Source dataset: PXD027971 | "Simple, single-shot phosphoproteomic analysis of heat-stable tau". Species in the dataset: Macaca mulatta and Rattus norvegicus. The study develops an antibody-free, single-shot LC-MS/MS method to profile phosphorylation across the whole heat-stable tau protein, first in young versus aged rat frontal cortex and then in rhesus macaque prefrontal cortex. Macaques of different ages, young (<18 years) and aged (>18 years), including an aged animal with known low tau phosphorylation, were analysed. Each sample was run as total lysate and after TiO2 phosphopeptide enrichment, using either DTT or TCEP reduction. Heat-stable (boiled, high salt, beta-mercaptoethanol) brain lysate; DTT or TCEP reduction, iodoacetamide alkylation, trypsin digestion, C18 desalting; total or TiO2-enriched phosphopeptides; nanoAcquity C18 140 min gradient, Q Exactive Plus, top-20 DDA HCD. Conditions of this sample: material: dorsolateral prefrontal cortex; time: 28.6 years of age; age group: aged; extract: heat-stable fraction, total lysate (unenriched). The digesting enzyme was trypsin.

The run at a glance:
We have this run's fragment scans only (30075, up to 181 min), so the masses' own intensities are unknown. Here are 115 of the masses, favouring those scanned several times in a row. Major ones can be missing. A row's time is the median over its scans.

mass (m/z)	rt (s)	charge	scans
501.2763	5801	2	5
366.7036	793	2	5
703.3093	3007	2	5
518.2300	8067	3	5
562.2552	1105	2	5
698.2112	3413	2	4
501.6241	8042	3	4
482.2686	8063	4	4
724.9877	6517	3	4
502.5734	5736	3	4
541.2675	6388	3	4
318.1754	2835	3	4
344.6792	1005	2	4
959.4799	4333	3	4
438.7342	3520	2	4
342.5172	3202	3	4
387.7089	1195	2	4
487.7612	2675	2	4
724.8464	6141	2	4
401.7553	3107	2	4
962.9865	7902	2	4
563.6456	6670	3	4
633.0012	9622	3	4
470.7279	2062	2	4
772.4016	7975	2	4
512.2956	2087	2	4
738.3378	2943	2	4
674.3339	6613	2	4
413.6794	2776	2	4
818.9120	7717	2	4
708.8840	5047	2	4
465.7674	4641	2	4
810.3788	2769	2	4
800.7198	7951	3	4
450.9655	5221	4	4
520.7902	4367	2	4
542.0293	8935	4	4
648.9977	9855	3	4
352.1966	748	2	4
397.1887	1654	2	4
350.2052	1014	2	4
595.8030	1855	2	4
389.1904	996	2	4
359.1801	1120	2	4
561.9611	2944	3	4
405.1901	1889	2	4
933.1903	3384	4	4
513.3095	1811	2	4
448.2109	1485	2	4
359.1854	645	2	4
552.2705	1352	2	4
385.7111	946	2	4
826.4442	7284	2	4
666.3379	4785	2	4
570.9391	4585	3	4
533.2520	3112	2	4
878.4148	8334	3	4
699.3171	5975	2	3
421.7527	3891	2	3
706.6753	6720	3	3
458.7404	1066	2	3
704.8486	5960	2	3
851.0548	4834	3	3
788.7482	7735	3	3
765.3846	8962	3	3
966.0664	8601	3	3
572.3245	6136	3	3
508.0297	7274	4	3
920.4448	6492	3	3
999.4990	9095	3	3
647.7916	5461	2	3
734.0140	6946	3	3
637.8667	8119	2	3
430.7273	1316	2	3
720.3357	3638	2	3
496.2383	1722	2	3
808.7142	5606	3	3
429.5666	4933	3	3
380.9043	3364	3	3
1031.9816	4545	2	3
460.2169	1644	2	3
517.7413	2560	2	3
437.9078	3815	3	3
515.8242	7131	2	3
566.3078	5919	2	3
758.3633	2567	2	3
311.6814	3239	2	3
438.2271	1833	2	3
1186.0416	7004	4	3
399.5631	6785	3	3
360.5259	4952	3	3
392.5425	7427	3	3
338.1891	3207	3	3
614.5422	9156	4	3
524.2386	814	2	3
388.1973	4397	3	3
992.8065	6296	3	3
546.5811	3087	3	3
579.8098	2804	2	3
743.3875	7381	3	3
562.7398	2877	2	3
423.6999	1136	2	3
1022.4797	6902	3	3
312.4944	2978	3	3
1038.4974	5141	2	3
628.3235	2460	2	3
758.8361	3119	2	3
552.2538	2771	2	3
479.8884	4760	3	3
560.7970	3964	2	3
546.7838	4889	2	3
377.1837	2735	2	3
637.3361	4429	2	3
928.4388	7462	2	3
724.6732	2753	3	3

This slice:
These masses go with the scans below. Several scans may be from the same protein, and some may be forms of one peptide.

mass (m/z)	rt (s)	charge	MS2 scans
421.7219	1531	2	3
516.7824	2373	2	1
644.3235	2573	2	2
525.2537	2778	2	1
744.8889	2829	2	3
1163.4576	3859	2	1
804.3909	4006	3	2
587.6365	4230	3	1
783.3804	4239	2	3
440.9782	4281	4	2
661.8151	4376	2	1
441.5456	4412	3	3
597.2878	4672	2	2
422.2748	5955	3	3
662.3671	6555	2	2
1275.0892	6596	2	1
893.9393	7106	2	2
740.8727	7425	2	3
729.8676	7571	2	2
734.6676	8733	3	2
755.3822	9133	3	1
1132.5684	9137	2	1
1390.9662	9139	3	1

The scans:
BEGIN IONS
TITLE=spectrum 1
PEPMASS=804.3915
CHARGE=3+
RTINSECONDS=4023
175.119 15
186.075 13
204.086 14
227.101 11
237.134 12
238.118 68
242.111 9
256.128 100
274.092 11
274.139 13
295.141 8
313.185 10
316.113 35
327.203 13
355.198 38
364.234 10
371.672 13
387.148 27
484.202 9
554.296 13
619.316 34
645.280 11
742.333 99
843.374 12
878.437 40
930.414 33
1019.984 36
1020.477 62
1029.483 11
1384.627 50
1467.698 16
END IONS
Identified fragments: 256.128: b3-H2O, 742.333: y6, 1020.477: y19++ M+1, 1384.627: y12, 355.198: b4-H2O, 1019.984: y19++, 930.414: y8, 175.119: y1, 327.203: int(KTP), 371.672: y6++, 274.139: b3, 554.296: int(PGSPSK), 843.374: y7, 227.101: int(PE), 645.280: y5, 1029.483: y9, 313.185: int(PSK), 242.111: int(PGS)
Matches: {"ATTVPGSPSKTPEEVSTPPEEDR": "90%"}
From: Ankyrin-2 (EGK_16033, G7MRU2)

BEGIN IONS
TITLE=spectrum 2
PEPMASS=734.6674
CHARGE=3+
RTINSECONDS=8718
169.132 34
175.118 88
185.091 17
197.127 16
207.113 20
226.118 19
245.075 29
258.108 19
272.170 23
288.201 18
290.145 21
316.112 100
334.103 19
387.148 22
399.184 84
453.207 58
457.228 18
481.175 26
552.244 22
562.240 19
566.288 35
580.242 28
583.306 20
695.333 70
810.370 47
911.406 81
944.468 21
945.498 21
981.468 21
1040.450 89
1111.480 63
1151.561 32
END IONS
Identified fragments: 1040.450: y8, 175.118: y1, 399.184: int(PVSD), 911.406: y7, 695.333: y5, 1111.480: y9, 453.207: y3, 566.288: y4, 169.132: int(VP-CO), 245.075: int(DE), 580.242: b5, 481.175: b4, 552.244: a5, 290.145: y2, 207.113: a2, 583.306: int(PVSDLA), 334.103: int(SMD), 197.127: int(VP)
Matches: {"FSMDVPVSDLAETDEIYDR": "99%"}
From: Ankyrin-2 (EGK_16033, G7MRU2)

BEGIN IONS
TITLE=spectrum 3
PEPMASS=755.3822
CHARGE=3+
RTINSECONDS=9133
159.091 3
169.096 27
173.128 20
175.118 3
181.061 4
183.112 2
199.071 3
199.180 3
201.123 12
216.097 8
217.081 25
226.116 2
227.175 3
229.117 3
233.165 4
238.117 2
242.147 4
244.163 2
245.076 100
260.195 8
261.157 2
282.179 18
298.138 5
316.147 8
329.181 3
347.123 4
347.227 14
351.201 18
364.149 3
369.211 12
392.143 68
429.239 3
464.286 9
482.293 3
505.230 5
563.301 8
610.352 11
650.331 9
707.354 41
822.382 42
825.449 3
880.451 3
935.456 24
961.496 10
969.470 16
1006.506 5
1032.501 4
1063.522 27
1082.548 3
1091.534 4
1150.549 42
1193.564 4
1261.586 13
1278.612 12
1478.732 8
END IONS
Identified fragments: 245.076: b2, 392.143: b3, 822.382: y8, 1150.549: y12, 707.354: y7, 169.096: int(PA), 1063.522: y11, 217.081: a2, 935.456: y9, 173.128: int(LS-CO), 282.179: int(LPA), 347.227: y3, 1261.586: y13-NH3, 201.123: int(LS), 369.211: int(PALS), 1278.612: y13, 610.352: int(PALSLQ), 650.331: y6, 216.097: int(QS), 563.301: y5, 1478.732: y15, 260.195: y2, 1006.506: y10, 505.230: b4, 233.165: int(FL-CO), 242.147: int(LQ), 880.451: y18++, 229.117: int(LD), 482.293: int(PALSL), 329.181: int(SLQ), 364.149: a3, 261.157: int(FL), 183.112: int(LS-H2O)
Matches: {"DEFLPALSLQSGALDGSSESLK": "99%"}
From: a variant or close relative of Ankyrin-2 (EGK_16033, G7MRU2)

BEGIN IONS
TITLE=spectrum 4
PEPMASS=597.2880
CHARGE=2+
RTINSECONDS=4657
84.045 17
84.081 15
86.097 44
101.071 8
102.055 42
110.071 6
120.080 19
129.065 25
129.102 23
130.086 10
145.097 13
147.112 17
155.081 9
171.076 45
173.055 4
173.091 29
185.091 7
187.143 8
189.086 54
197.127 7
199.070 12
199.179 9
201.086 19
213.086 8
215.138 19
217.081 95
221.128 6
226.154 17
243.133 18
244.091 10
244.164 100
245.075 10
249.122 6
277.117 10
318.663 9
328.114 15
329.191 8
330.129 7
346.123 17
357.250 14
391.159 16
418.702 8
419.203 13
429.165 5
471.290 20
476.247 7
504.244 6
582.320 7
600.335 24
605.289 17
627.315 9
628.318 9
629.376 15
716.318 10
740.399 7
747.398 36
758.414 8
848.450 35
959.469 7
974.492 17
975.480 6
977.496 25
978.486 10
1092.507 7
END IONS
Identified fragments: 244.164: y2, 217.081: b2, 189.086: a2, 86.097: L/I immonium, 102.055: E immonium, 747.398: y6, 848.450: y7, 977.496: y8, 600.335: y5, 129.102: y1-H2O, 471.290: y4, 120.080: F immonium, 346.123: b3, 84.045: E-H2O immonium, 226.154: y2-H2O, 147.112: y1, 391.159: int(FEN), 328.114: b3-H2O, 84.081: K-NH3 immonium, 357.250: y3, 199.070: b2-H2O, 245.075: int(DE), 277.117: int(FE), 130.086: y1-NH3, 244.091: int(EN), 959.469: y8-H2O, 1092.507: y9, 582.320: y5-H2O, 249.122: int(TF), 504.244: int(FENL), 221.128: int(TF-CO), 429.165: b4-H2O
Matches: {"TDETFENLPK": "99%"}
From: Ankyrin-2 (EGK_16033, G7MRU2)

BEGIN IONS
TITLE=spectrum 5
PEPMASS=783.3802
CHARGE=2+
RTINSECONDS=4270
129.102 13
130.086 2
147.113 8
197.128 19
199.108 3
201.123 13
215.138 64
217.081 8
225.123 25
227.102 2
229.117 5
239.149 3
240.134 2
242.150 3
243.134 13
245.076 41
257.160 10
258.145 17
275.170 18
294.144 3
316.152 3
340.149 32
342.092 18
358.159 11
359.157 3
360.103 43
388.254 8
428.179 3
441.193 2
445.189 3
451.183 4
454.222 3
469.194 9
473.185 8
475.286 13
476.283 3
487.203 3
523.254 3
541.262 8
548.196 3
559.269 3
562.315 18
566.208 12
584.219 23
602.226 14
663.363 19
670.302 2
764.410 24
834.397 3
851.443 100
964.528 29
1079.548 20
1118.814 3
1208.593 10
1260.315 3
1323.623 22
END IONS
Identified fragments: 851.443: y8, 215.138: a2, 360.103: int(DED), 245.076: int(DE), 340.149: b3-H2O, 964.528: y9, 225.123: b2-H2O, 764.410: y7, 584.219: b5-H2O, 1323.623: y12, 1079.548: y10, 663.363: y6, 562.315: y5, 275.170: y2, 342.092: int(DED-H2O), 258.145: y2-NH3, 602.226: b5, 129.102: y1-H2O, 243.134: b2, 475.286: y4, 201.123: int(IS), 358.159: b3, 257.160: y2-H2O, 1208.593: y11, 469.194: b4-H2O, 388.254: y3, 147.113: y1, 473.185: int(LDED), 217.081: int(DE-CO), 229.117: int(LD), 242.150: int(IQ), 316.152: int(DIS), 487.203: b4, 445.189: int(EDIS), 130.086: y1-NH3
Matches: {"ELDEDISTTSSIQK": "99%"}
From: Ankyrin-2 (EGK_16033, G7MRU2)

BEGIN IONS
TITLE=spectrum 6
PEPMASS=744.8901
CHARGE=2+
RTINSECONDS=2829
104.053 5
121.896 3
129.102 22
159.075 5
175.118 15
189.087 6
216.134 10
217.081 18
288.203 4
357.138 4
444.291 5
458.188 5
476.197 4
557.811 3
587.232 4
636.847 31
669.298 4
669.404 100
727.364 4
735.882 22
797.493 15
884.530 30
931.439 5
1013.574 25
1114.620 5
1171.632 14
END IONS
Identified fragments: 669.404: y6, 636.847: y12++, 884.530: y8, 1013.574: y9, 735.882: precursor-H2O++, 217.081: b2, 175.118: y1, 797.493: y7, 1171.632: y11, 216.134: int(SK), 189.087: a2, 458.188: b5-H2O, 1114.620: y10, 444.291: y4, 159.075: int(TG), 288.203: y2, 587.232: b6-H2O, 476.197: b5, 357.138: b4-H2O, 557.811: y10++
Matches: {"TDTGTESKPQGVIR": "90%"}
From: Ankyrin-2 (EGK_16033, G7MRU2)

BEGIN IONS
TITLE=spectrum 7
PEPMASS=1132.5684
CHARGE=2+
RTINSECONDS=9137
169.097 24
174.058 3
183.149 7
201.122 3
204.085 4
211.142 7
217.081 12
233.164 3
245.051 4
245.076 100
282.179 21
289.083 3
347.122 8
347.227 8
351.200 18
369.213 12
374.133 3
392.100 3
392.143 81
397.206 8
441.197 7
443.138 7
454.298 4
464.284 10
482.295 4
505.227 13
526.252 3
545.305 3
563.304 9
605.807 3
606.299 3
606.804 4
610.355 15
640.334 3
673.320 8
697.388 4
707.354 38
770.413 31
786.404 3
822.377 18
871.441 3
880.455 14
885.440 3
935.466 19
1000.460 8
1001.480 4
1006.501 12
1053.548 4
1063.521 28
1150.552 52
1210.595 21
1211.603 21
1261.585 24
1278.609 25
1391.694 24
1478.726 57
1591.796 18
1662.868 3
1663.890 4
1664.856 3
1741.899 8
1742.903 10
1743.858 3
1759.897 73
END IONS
Same neutral mass as scan 3, at another charge and at about the same time. Recurring here: that scan's y8, y9, y10, y11, y12, y13, y15 and y18++.
Identified fragments: 245.076: b2, 392.143: b3, 1759.897: y18, 1478.726: y15, 1150.552: y12, 707.354: y7, 1063.521: y11, 1278.609: y13, 169.097: int(PA), 1391.694: y14, 1261.585: y13-NH3, 282.179: int(LPA), 935.466: y9, 1591.796: y16, 822.377: y8, 610.355: int(PALSLQ), 880.455: y18++, 505.227: b4, 217.081: a2, 1006.501: y10, 369.213: int(PALS), 1742.903: y18-H2O M+1, 563.304: y5, 673.320: b6, 347.227: y3, 1741.899: y18-H2O, 211.142: int(LP), 183.149: int(LP-CO), 482.295: int(PALSL), 374.133: b3-H2O, 201.122: int(LS), 786.404: b7, 871.441: y18-H2O++
Matches: {"DEFLPALSLQSGALDGSSESLK": "99%"}
From: a variant or close relative of Ankyrin-2 (EGK_16033, G7MRU2)

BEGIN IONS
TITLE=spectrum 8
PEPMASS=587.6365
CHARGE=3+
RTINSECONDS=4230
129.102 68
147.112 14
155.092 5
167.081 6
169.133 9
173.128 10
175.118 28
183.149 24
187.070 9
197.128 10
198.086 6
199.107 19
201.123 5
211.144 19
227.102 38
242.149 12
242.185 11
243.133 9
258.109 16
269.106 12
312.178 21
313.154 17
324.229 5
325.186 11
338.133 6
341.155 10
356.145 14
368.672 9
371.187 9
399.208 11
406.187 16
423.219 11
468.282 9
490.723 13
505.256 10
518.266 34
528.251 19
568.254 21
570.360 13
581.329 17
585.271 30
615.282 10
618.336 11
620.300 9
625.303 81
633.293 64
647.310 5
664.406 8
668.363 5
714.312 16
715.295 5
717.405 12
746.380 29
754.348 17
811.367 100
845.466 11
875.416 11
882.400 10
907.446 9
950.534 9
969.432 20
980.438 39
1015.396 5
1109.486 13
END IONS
Identified fragments: 811.367: y7, 585.271: y5, 175.118: y1, 568.254: y5-NH3, 312.178: y2, 969.432: y9, 528.251: y4, 406.187: y7++, 714.312: y6, 399.208: y3, 242.185: b2, 423.219: int(PEPV), 325.186: int(PVQ), 882.400: y8, 950.534: b9, 468.282: b4, 664.406: b6, 647.310: y12++
Matches: {"KIPEPVQSAPEGESHR": "99%"}
From: Ankyrin-2 (EGK_16033, G7MRU2)
Probable co-eluting peptide: HMALDM[Oxidation]GNEIDTQNR [z=3] - 269.106: b2, 518.266: y4, 633.293: y5, 746.380: y6, 875.416: y7, 1015.396: b9

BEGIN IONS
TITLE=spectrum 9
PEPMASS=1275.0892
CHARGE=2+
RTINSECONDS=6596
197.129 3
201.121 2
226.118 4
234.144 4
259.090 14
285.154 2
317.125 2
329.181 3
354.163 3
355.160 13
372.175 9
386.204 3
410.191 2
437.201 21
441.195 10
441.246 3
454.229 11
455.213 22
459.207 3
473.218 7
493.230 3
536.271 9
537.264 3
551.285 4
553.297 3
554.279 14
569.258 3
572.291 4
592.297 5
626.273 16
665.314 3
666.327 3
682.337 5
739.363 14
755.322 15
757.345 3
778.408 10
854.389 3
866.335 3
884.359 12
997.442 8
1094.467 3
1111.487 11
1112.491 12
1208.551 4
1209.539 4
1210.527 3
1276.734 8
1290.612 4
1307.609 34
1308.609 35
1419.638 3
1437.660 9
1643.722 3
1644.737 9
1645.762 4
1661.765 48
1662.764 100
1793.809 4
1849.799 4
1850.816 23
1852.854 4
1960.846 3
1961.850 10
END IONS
Identified fragments: 1661.765: y15, 1308.609: y12 M+1, 1307.609: y12, 455.213: b4-H2O, 437.201: y4-NH3, 626.273: y6, 755.322: y7, 554.279: b5-H2O, 259.090: b2, 739.363: b7-H2O, 355.160: int(PQE), 884.359: y8, 1112.491: y10 M+1, 454.229: y4, 1111.487: y10, 372.175: b3, 1644.737: y15-NH3, 997.442: y9, 473.218: b4, 682.337: b6-H2O, 226.118: int(PQ), 1849.799: y17, 234.144: y2, 572.291: b5, 1094.467: y10-NH3, 569.258: y5, 553.297: int(PVNIE), 1643.722: y15-H2O, 354.163: b3-H2O, 1960.846: y18-NH3, 1419.638: y13-NH3, 197.129: int(PV), 329.181: int(TVQ), 866.335: y8-H2O, 386.204: int(TVQG), 285.154: int(VQG), 201.121: int(TV), 317.125: int(QGM)
Matches: {"EEITVQGMPQEPVNIEEGDGYSK": "99%"}
From: Ankyrin-2 (EGK_16033, G7MRU2)

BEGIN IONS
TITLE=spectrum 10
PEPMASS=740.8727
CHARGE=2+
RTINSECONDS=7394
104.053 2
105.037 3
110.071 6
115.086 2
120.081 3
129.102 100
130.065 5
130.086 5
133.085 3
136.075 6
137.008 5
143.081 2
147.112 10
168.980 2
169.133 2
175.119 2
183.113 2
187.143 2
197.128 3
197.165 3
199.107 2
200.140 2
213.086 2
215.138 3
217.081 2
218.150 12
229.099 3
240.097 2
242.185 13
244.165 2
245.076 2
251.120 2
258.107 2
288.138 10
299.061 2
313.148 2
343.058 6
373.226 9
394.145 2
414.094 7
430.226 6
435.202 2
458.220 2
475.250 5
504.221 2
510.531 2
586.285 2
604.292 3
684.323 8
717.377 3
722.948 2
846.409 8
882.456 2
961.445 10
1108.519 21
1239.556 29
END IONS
Identified fragments: 129.102: y1-H2O, 1239.556: y10, 1108.519: y9, 242.185: b2, 218.150: y2, 961.445: y8, 147.112: y1, 373.226: b3, 684.323: y11++, 846.409: y7, 430.226: b7-H2O++, 475.250: y4, 130.086: y1-NH3, 120.081: F immonium, 717.377: y6, 604.292: y5, 245.076: int(DE), 258.107: int(EQ), 217.081: int(DE-CO), 240.097: int(EQ-H2O), 200.140: y2-H2O, 586.285: y5-H2O, 394.145: int(MFD), 458.220: y4-NH3, 104.053: M immonium
Matches: {"IKMFDELEQEAK": "99%"}
From: Ankyrin-2 (EGK_16033, G7MRU2)

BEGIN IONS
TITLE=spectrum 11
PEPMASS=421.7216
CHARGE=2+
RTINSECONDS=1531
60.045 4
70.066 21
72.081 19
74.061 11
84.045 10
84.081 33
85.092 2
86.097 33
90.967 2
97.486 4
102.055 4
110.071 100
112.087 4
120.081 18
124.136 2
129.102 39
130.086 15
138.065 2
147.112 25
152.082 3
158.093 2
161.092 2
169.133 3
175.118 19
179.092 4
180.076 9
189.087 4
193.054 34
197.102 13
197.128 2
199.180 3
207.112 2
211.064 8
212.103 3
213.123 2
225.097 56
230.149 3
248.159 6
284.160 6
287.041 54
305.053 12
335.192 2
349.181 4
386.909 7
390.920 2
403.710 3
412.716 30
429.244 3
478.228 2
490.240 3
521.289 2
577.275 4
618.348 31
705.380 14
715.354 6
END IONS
Identified fragments: 110.071: H immonium, 225.097: b2, 129.102: y1-H2O, 84.081: K-NH3 immonium, 618.348: y6, 412.716: precursor-H2O++, 147.112: y1, 70.066: P immonium, 72.081: V immonium, 130.086: y1-NH3, 705.380: y7, 197.102: a2, 74.061: T immonium, 284.160: int(SPV), 248.159: y2, 189.087: int(ST), 60.045: S immonium, 577.275: b6-H2O, 230.149: y2-H2O, 169.133: int(PV-CO), 490.240: b5-H2O, 335.192: y3, 197.128: int(PV), 521.289: y5, 161.092: int(ST-CO)
Matches: {"HSPVSSTK": "99%"}
From: Ankyrin-2 (EGK_16033, G7MRU2)

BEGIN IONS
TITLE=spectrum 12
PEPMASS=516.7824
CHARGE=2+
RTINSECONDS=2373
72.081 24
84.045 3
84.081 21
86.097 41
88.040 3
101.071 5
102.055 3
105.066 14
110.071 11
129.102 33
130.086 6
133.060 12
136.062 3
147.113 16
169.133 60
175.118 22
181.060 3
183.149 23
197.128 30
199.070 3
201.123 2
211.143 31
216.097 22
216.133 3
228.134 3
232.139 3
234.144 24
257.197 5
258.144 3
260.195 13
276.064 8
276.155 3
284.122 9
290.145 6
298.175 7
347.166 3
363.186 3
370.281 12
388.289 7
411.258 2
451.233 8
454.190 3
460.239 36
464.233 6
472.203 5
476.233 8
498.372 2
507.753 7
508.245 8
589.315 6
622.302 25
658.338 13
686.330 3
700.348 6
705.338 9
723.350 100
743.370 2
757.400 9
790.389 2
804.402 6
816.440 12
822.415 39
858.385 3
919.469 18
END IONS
Identified fragments: 723.350: y7, 169.133: int(PV-CO), 86.097: L/I immonium, 822.415: y8, 460.239: y9++, 129.102: y1-H2O, 211.143: b2, 197.128: int(PV), 622.302: y6, 72.081: V immonium, 234.144: y2, 183.149: a2, 84.081: K-NH3 immonium, 919.469: y9, 147.113: y1, 705.338: y7-H2O, 451.233: y9-H2O++, 298.175: int(PVT), 464.233: y4, 804.402: y8-H2O, 130.086: y1-NH3, 216.133: y2-H2O, 258.144: int(VTG), 84.045: E-H2O immonium, 363.186: y3, 102.055: E immonium, 201.123: int(VT), 411.258: b4
Matches: {"LPVTGTTESK": "99%"}
From: Ankyrin-2 (EGK_16033, G7MRU2)

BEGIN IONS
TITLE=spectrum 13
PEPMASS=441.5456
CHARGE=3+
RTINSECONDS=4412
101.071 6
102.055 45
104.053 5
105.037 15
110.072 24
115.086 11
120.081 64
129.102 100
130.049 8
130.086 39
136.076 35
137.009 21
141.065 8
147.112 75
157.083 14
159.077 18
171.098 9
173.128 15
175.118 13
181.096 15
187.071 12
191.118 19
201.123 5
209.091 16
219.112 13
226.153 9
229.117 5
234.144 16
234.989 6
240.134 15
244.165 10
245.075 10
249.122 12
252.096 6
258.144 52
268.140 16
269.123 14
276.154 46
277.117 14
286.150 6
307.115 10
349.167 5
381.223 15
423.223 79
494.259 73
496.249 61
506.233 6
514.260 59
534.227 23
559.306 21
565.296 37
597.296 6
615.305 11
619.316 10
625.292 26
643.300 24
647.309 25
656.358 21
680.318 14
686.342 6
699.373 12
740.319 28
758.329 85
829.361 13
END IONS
Identified fragments: 129.102: y1-H2O, 758.329: b6, 423.223: y3, 147.112: y1, 494.259: y4, 120.081: F immonium, 496.249: b4-H2O, 514.260: b4, 258.144: y2-H2O, 276.154: y2, 102.055: a1, 130.086: y1-NH3, 565.296: y5, 740.319: b6-H2O, 625.292: b5-H2O, 643.300: b5, 191.118: b3-H2O++, 159.077: int(DA-CO), 268.140: b2-H2O, 381.223: b3-H2O, 269.123: b2-NH3, 277.117: int(FE), 680.318: y6, 829.361: b7, 219.112: int(AF), 249.122: b4-NH3++, 187.071: int(DA), 615.305: a5, 245.075: int(DE), 286.150: b2, 597.296: y10++, 229.117: int(LD), 201.123: int(LD-CO)
Matches: {"ERLDEDAAFEK": "99%"}
From: Ankyrin-2 (EGK_16033, G7MRU2)

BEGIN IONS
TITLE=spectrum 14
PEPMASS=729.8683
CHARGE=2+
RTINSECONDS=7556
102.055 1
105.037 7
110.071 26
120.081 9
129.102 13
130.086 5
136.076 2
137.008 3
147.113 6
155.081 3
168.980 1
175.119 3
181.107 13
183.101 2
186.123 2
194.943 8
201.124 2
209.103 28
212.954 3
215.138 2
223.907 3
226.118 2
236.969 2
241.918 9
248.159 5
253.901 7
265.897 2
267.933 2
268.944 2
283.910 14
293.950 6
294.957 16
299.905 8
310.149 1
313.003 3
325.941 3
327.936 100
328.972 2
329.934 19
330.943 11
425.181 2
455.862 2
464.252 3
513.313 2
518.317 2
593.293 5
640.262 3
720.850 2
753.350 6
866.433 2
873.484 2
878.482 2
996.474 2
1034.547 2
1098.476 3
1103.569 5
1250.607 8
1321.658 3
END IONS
Identified fragments: 209.103: b2, 110.071: H immonium, 181.107: a2, 129.102: y1-H2O, 1250.607: y11, 147.113: y1, 753.350: b7, 248.159: y2, 130.086: y1-NH3, 593.293: y5, 1321.658: y12, 640.262: b6, 464.252: y4, 1098.476: b10, 1034.547: y9, 425.181: b4, 866.433: b8, 720.850: precursor-H2O++, 310.149: b3, 102.055: E immonium
Matches: {"HATDTNLIECLTK": "99%"}
From: Ankyrin-2 (EGK_16033, G7MRU2)

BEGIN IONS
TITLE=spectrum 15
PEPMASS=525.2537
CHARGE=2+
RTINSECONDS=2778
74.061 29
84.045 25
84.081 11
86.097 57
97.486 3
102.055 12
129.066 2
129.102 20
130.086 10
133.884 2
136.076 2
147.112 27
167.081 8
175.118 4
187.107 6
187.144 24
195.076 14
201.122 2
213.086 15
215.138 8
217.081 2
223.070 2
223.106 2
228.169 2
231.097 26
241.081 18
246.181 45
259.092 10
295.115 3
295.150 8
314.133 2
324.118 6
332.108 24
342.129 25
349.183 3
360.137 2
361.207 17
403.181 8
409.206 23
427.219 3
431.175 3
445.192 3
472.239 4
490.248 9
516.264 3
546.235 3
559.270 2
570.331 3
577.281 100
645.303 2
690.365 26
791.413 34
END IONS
Identified fragments: 577.281: y5, 86.097: L/I immonium, 246.181: y2, 791.413: y7, 74.061: T immonium, 147.112: y1, 690.365: y6, 231.097: a2, 84.045: E-H2O immonium, 342.129: b3-H2O, 332.108: int(SED), 187.144: int(TL-CO), 129.102: y1-H2O, 241.081: b2-H2O, 361.207: y3, 102.055: a1, 84.081: K-NH3 immonium, 259.092: b2, 130.086: y1-NH3, 490.248: y4, 215.138: int(TL), 472.239: y4-H2O, 445.192: int(LSED), 431.175: int(SEDV), 217.081: int(SE), 559.270: y5-H2O, 201.122: int(LS), 228.169: y2-H2O, 360.137: b3
Matches: {"EETLSEDVK": "99%"}
From: Ankyrin-2 (EGK_16033, G7MRU2)

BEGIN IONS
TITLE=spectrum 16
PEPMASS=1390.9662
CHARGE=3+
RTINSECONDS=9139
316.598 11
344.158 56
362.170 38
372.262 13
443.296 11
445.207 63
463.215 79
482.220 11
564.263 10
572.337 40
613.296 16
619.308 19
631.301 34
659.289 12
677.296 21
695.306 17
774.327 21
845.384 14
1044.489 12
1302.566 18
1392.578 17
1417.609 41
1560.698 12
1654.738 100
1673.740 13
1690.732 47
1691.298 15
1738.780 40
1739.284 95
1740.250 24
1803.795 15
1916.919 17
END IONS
Identified fragments: 1654.738: y30++, 1739.284: y32++ M+1, 463.215: int(PTYT), 344.158: int(PTY-H2O), 1690.732: y15, 1417.609: y12, 1738.780: y32++, 572.337: y5, 362.170: int(PTY), 631.301: int(PTYTPA), 677.296: b6-H2O, 1302.566: y11, 1916.919: y17, 695.306: b6, 1803.795: y16, 845.384: b8-H2O, 372.262: y3, 1044.489: y9, 443.296: y4, 482.220: int(PPSAE)
Matches: {"TMPTYTPAPPSAEYESSLSEDLLSSVDEENNEDEAKPK": "90%"}
From: Ankyrin-2 (EGK_16033, G7MRU2)

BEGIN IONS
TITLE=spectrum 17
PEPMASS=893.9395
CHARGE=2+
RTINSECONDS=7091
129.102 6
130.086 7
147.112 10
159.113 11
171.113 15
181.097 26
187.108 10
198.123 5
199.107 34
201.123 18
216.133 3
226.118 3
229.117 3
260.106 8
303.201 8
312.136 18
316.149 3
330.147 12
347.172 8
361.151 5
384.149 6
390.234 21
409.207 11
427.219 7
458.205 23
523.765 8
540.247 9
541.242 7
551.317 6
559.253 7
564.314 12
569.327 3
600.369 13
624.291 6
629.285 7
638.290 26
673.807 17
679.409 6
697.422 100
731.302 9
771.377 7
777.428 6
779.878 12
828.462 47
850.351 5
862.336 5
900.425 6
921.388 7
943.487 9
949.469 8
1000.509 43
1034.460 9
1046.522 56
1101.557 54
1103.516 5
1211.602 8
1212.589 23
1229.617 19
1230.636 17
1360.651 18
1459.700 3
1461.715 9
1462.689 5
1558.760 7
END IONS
Identified fragments: 697.422: y7, 1101.557: y11, 828.462: y8, 1000.509: y10, 199.107: int(PT), 181.097: int(PT-H2O), 458.205: int(PTMQ), 1212.589: y12-NH3, 390.234: y4, 1229.617: y12, 1360.651: y13, 312.136: int(PTM-H2O), 201.123: a2, 171.113: int(PT-CO), 600.369: y6, 779.878: y15++, 330.147: int(PTM), 409.207: b4-H2O, 147.112: y1, 1461.715: y14, 943.487: y9, 540.247: b5-H2O, 303.201: y3, 260.106: int(MQ), 1211.602: y12-H2O, 1558.760: y15, 130.086: y1-NH3, 559.253: int(PTMQT), 427.219: b4, 129.102: y1-H2O, 551.317: int(PPLSGV), 679.409: y7-H2O, 361.151: int(TMQ), 229.117: b2
Matches: {"DLPTMQTGDMPPLSGVK": "99%"}
From: Ankyrin-2 (EGK_16033, G7MRU2)

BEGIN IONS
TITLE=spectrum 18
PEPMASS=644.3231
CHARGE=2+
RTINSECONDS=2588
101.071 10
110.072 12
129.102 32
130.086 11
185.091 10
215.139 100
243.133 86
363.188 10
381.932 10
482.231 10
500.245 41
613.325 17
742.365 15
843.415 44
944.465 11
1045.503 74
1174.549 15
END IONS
Identified fragments: 215.139: a2, 243.133: b2, 1045.503: y9, 843.415: y7, 500.245: y4, 129.102: y1-H2O, 613.325: y5, 742.365: y6, 1174.549: y10, 110.072: H immonium, 130.086: y1-NH3, 944.465: y8, 482.231: y4-H2O, 363.188: y3
Matches: {"IETTTEIHSEK": "99%"}
From: Ankyrin-2 (EGK_16033, G7MRU2)

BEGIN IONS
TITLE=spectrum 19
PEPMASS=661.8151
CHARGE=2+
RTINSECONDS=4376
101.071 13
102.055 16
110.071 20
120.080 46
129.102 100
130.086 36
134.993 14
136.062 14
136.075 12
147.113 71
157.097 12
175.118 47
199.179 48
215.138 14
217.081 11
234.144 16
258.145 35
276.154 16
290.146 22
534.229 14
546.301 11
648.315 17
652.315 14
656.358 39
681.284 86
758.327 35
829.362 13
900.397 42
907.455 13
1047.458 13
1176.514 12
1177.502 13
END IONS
The same neutral mass as scan 13, in a different charge state. The peaks in common include scan 13's b6, b7, y1 and y2.
Identified fragments: 129.102: y1-H2O, 147.113: y1, 120.080: F immonium, 900.397: b8, 130.086: y1-NH3, 258.145: y2-H2O, 758.327: b6, 290.146: int(AAF), 276.154: y2, 102.055: a1, 1047.458: b9, 829.362: b7, 1176.514: b10
Matches: {"ERLDEDAAFEK": "99%"}
From: Ankyrin-2 (EGK_16033, G7MRU2)

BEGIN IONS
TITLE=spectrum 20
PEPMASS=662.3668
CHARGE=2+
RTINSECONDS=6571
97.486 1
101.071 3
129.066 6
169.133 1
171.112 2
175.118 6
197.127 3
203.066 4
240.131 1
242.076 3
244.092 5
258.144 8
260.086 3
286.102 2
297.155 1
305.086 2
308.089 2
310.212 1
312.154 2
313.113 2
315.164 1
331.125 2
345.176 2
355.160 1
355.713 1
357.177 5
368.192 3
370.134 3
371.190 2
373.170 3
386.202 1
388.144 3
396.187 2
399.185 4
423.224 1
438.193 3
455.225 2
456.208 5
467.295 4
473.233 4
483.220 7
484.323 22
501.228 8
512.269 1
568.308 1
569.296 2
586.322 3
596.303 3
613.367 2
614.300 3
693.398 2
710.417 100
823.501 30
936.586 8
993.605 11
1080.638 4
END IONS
Identified fragments: 710.417: y6, 823.501: y7, 484.323: y4, 993.605: y9, 501.228: b6, 936.586: y8, 258.144: int(SGL), 483.220: b6-H2O, 175.118: y1, 129.066: b2, 244.092: b3, 473.233: a6, 1080.638: y10, 467.295: y4-NH3, 203.066: int(DS), 388.144: b5, 373.170: int(DSGL), 596.303: b7-H2O, 260.086: int(DSG), 101.071: a2, 242.076: int(DSG-H2O), 197.127: int(PV), 370.134: b5-H2O, 331.125: b4, 693.398: y6-NH3, 171.112: int(GL), 613.367: y5, 313.113: b4-H2O, 310.212: int(PVI), 169.133: int(PV-CO), 355.713: y6++, 240.131: int(SGL-H2O), 423.224: int(PEPV)
Matches: {"GADSGLLPEPVIR": "99%"}
From: Ankyrin-2 (EGK_16033, G7MRU2)

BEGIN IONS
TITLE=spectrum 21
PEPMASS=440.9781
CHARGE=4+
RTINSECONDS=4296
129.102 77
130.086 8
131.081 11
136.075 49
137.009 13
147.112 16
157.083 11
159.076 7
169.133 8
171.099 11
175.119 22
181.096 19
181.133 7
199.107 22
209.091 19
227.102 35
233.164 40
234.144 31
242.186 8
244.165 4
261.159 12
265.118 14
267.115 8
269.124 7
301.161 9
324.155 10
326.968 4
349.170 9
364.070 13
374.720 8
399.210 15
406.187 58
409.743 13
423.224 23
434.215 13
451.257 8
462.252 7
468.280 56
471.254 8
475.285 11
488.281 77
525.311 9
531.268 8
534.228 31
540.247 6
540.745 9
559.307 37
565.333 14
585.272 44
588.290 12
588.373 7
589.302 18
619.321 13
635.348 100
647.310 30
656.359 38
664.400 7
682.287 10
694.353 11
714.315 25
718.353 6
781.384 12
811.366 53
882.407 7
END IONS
The same neutral mass as scan 8, in a different charge state. Shared peaks include that scan's y1, y3, y5, y6, y7, y7++, y8 and y12++.
Identified fragments: 406.187: y7++, 468.280: b4, 811.366: y7, 585.272: y5, 647.310: y12++, 714.315: y6, 423.224: int(PEPV), 175.119: y1, 399.210: y3, 565.333: b5, 324.155: int(PEP), 242.186: b2, 451.257: b4-NH3, 882.407: y8, 664.400: b6, 540.247: y10-H2O++
Matches: {"KIPEPVQSAPEGESHR": "99%"}
From: Ankyrin-2 (EGK_16033, G7MRU2)

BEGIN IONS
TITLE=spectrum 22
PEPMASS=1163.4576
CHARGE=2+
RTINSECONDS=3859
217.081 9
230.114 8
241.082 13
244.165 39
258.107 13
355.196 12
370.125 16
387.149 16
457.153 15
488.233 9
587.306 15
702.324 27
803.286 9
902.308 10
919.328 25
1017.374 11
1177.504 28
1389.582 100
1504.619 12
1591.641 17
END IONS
Identified fragments: 1389.582: y13, 244.165: y2, 1177.504: y11, 702.324: y6, 919.328: b9-H2O, 1591.641: y15, 370.125: b3-NH3, 387.149: b3, 587.306: y5, 457.153: b4-NH3, 241.082: b2-NH3, 258.107: b2, 355.196: y3-H2O, 1504.619: y14, 1017.374: b10-NH3, 488.233: y4, 217.081: int(ES), 230.114: a2
Matches: {"QEESSSSSDPDADCSVDVDEPK": "90%"}
From: Ankyrin-2 (EGK_16033, G7MRU2)

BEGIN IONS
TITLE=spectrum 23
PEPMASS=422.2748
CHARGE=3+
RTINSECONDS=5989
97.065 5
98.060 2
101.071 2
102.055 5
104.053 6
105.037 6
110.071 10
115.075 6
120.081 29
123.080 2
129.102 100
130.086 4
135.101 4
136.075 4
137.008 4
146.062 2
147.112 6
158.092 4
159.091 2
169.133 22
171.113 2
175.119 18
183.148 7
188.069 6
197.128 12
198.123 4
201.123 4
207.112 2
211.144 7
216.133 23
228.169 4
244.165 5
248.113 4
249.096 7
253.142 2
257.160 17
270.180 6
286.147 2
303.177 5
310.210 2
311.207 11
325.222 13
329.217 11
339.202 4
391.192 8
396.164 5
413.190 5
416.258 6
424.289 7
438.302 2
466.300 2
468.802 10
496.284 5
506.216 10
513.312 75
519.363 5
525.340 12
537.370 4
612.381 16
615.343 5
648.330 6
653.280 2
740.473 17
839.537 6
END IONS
Identified fragments: 513.312: y4, 216.133: b2, 175.119: y1, 257.160: y4++, 740.473: y6, 612.381: y5, 325.222: int(PVK), 525.340: b5, 329.217: b3, 311.207: b3-H2O, 468.802: y8++, 424.289: int(PVKV), 839.537: y7, 416.258: y3, 496.284: y4-NH3, 303.177: y2, 158.092: y1-NH3, 198.123: b2-H2O, 339.202: int(PLQ), 438.302: int(KLPV), 286.147: y2-NH3, 101.071: Q immonium, 310.210: int(LPV)
Matches: {"SKLPVKVPLQR": "98%"}
From: Ankyrin-2 (EGK_16033, G7MRU2)

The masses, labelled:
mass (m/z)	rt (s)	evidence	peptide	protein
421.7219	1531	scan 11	HSPVSSTK	Ankyrin-2 (G7MRU2)
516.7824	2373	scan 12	LPVTGTTESK	Ankyrin-2 (G7MRU2)
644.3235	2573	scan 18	IETTTEIHSEK	Ankyrin-2 (G7MRU2)
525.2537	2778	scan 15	EETLSEDVK	Ankyrin-2 (G7MRU2)
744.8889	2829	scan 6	TDTGTESKPQGVIR	Ankyrin-2 (G7MRU2)
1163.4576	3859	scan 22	QEESSSSSDPDADCSVDVDEPK	Ankyrin-2 (G7MRU2)
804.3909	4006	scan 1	ATTVPGSPSKTPEEVSTPPEEDR	Ankyrin-2 (G7MRU2)
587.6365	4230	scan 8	KIPEPVQSAPEGESHR	Ankyrin-2 (G7MRU2)
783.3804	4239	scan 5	ELDEDISTTSSIQK	Ankyrin-2 (G7MRU2)
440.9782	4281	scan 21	KIPEPVQSAPEGESHR	Ankyrin-2 (G7MRU2)
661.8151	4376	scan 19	ERLDEDAAFEK	Ankyrin-2 (G7MRU2)
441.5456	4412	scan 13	ERLDEDAAFEK	Ankyrin-2 (G7MRU2)
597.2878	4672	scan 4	TDETFENLPK	Ankyrin-2 (G7MRU2)
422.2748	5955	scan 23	SKLPVKVPLQR	Ankyrin-2 (G7MRU2)
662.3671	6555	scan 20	GADSGLLPEPVIR	Ankyrin-2 (G7MRU2)
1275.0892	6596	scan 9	EEITVQGMPQEPVNIEEGDGYSK	Ankyrin-2 (G7MRU2)
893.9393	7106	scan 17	DLPTMQTGDMPPLSGVK	Ankyrin-2 (G7MRU2)
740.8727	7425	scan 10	IKMFDELEQEAK	Ankyrin-2 (G7MRU2)
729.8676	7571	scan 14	HATDTNLIECLTK	Ankyrin-2 (G7MRU2)
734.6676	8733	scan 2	FSMDVPVSDLAETDEIYDR	Ankyrin-2 (G7MRU2)
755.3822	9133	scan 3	DEFLPALSLQSGALDGSSESLK	a variant or close relative of Ankyrin-2 (G7MRU2)
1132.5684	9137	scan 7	DEFLPALSLQSGALDGSSESLK	a variant or close relative of Ankyrin-2 (G7MRU2)
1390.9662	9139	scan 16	TMPTYTPAPPSAEYESSLSEDLLSSVDEENNEDEAKPK	Ankyrin-2 (G7MRU2)

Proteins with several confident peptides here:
- Scans 1, 2, 3, 4, 5, 6, 7, 8, 9, 10, 11, 12, 13, 14, 15, 16, 17, 18, 19, 20, 21, 22 and 23: 20 peptides of Ankyrin-2 (EGK_16033, G7MRU2) or of its close relatives.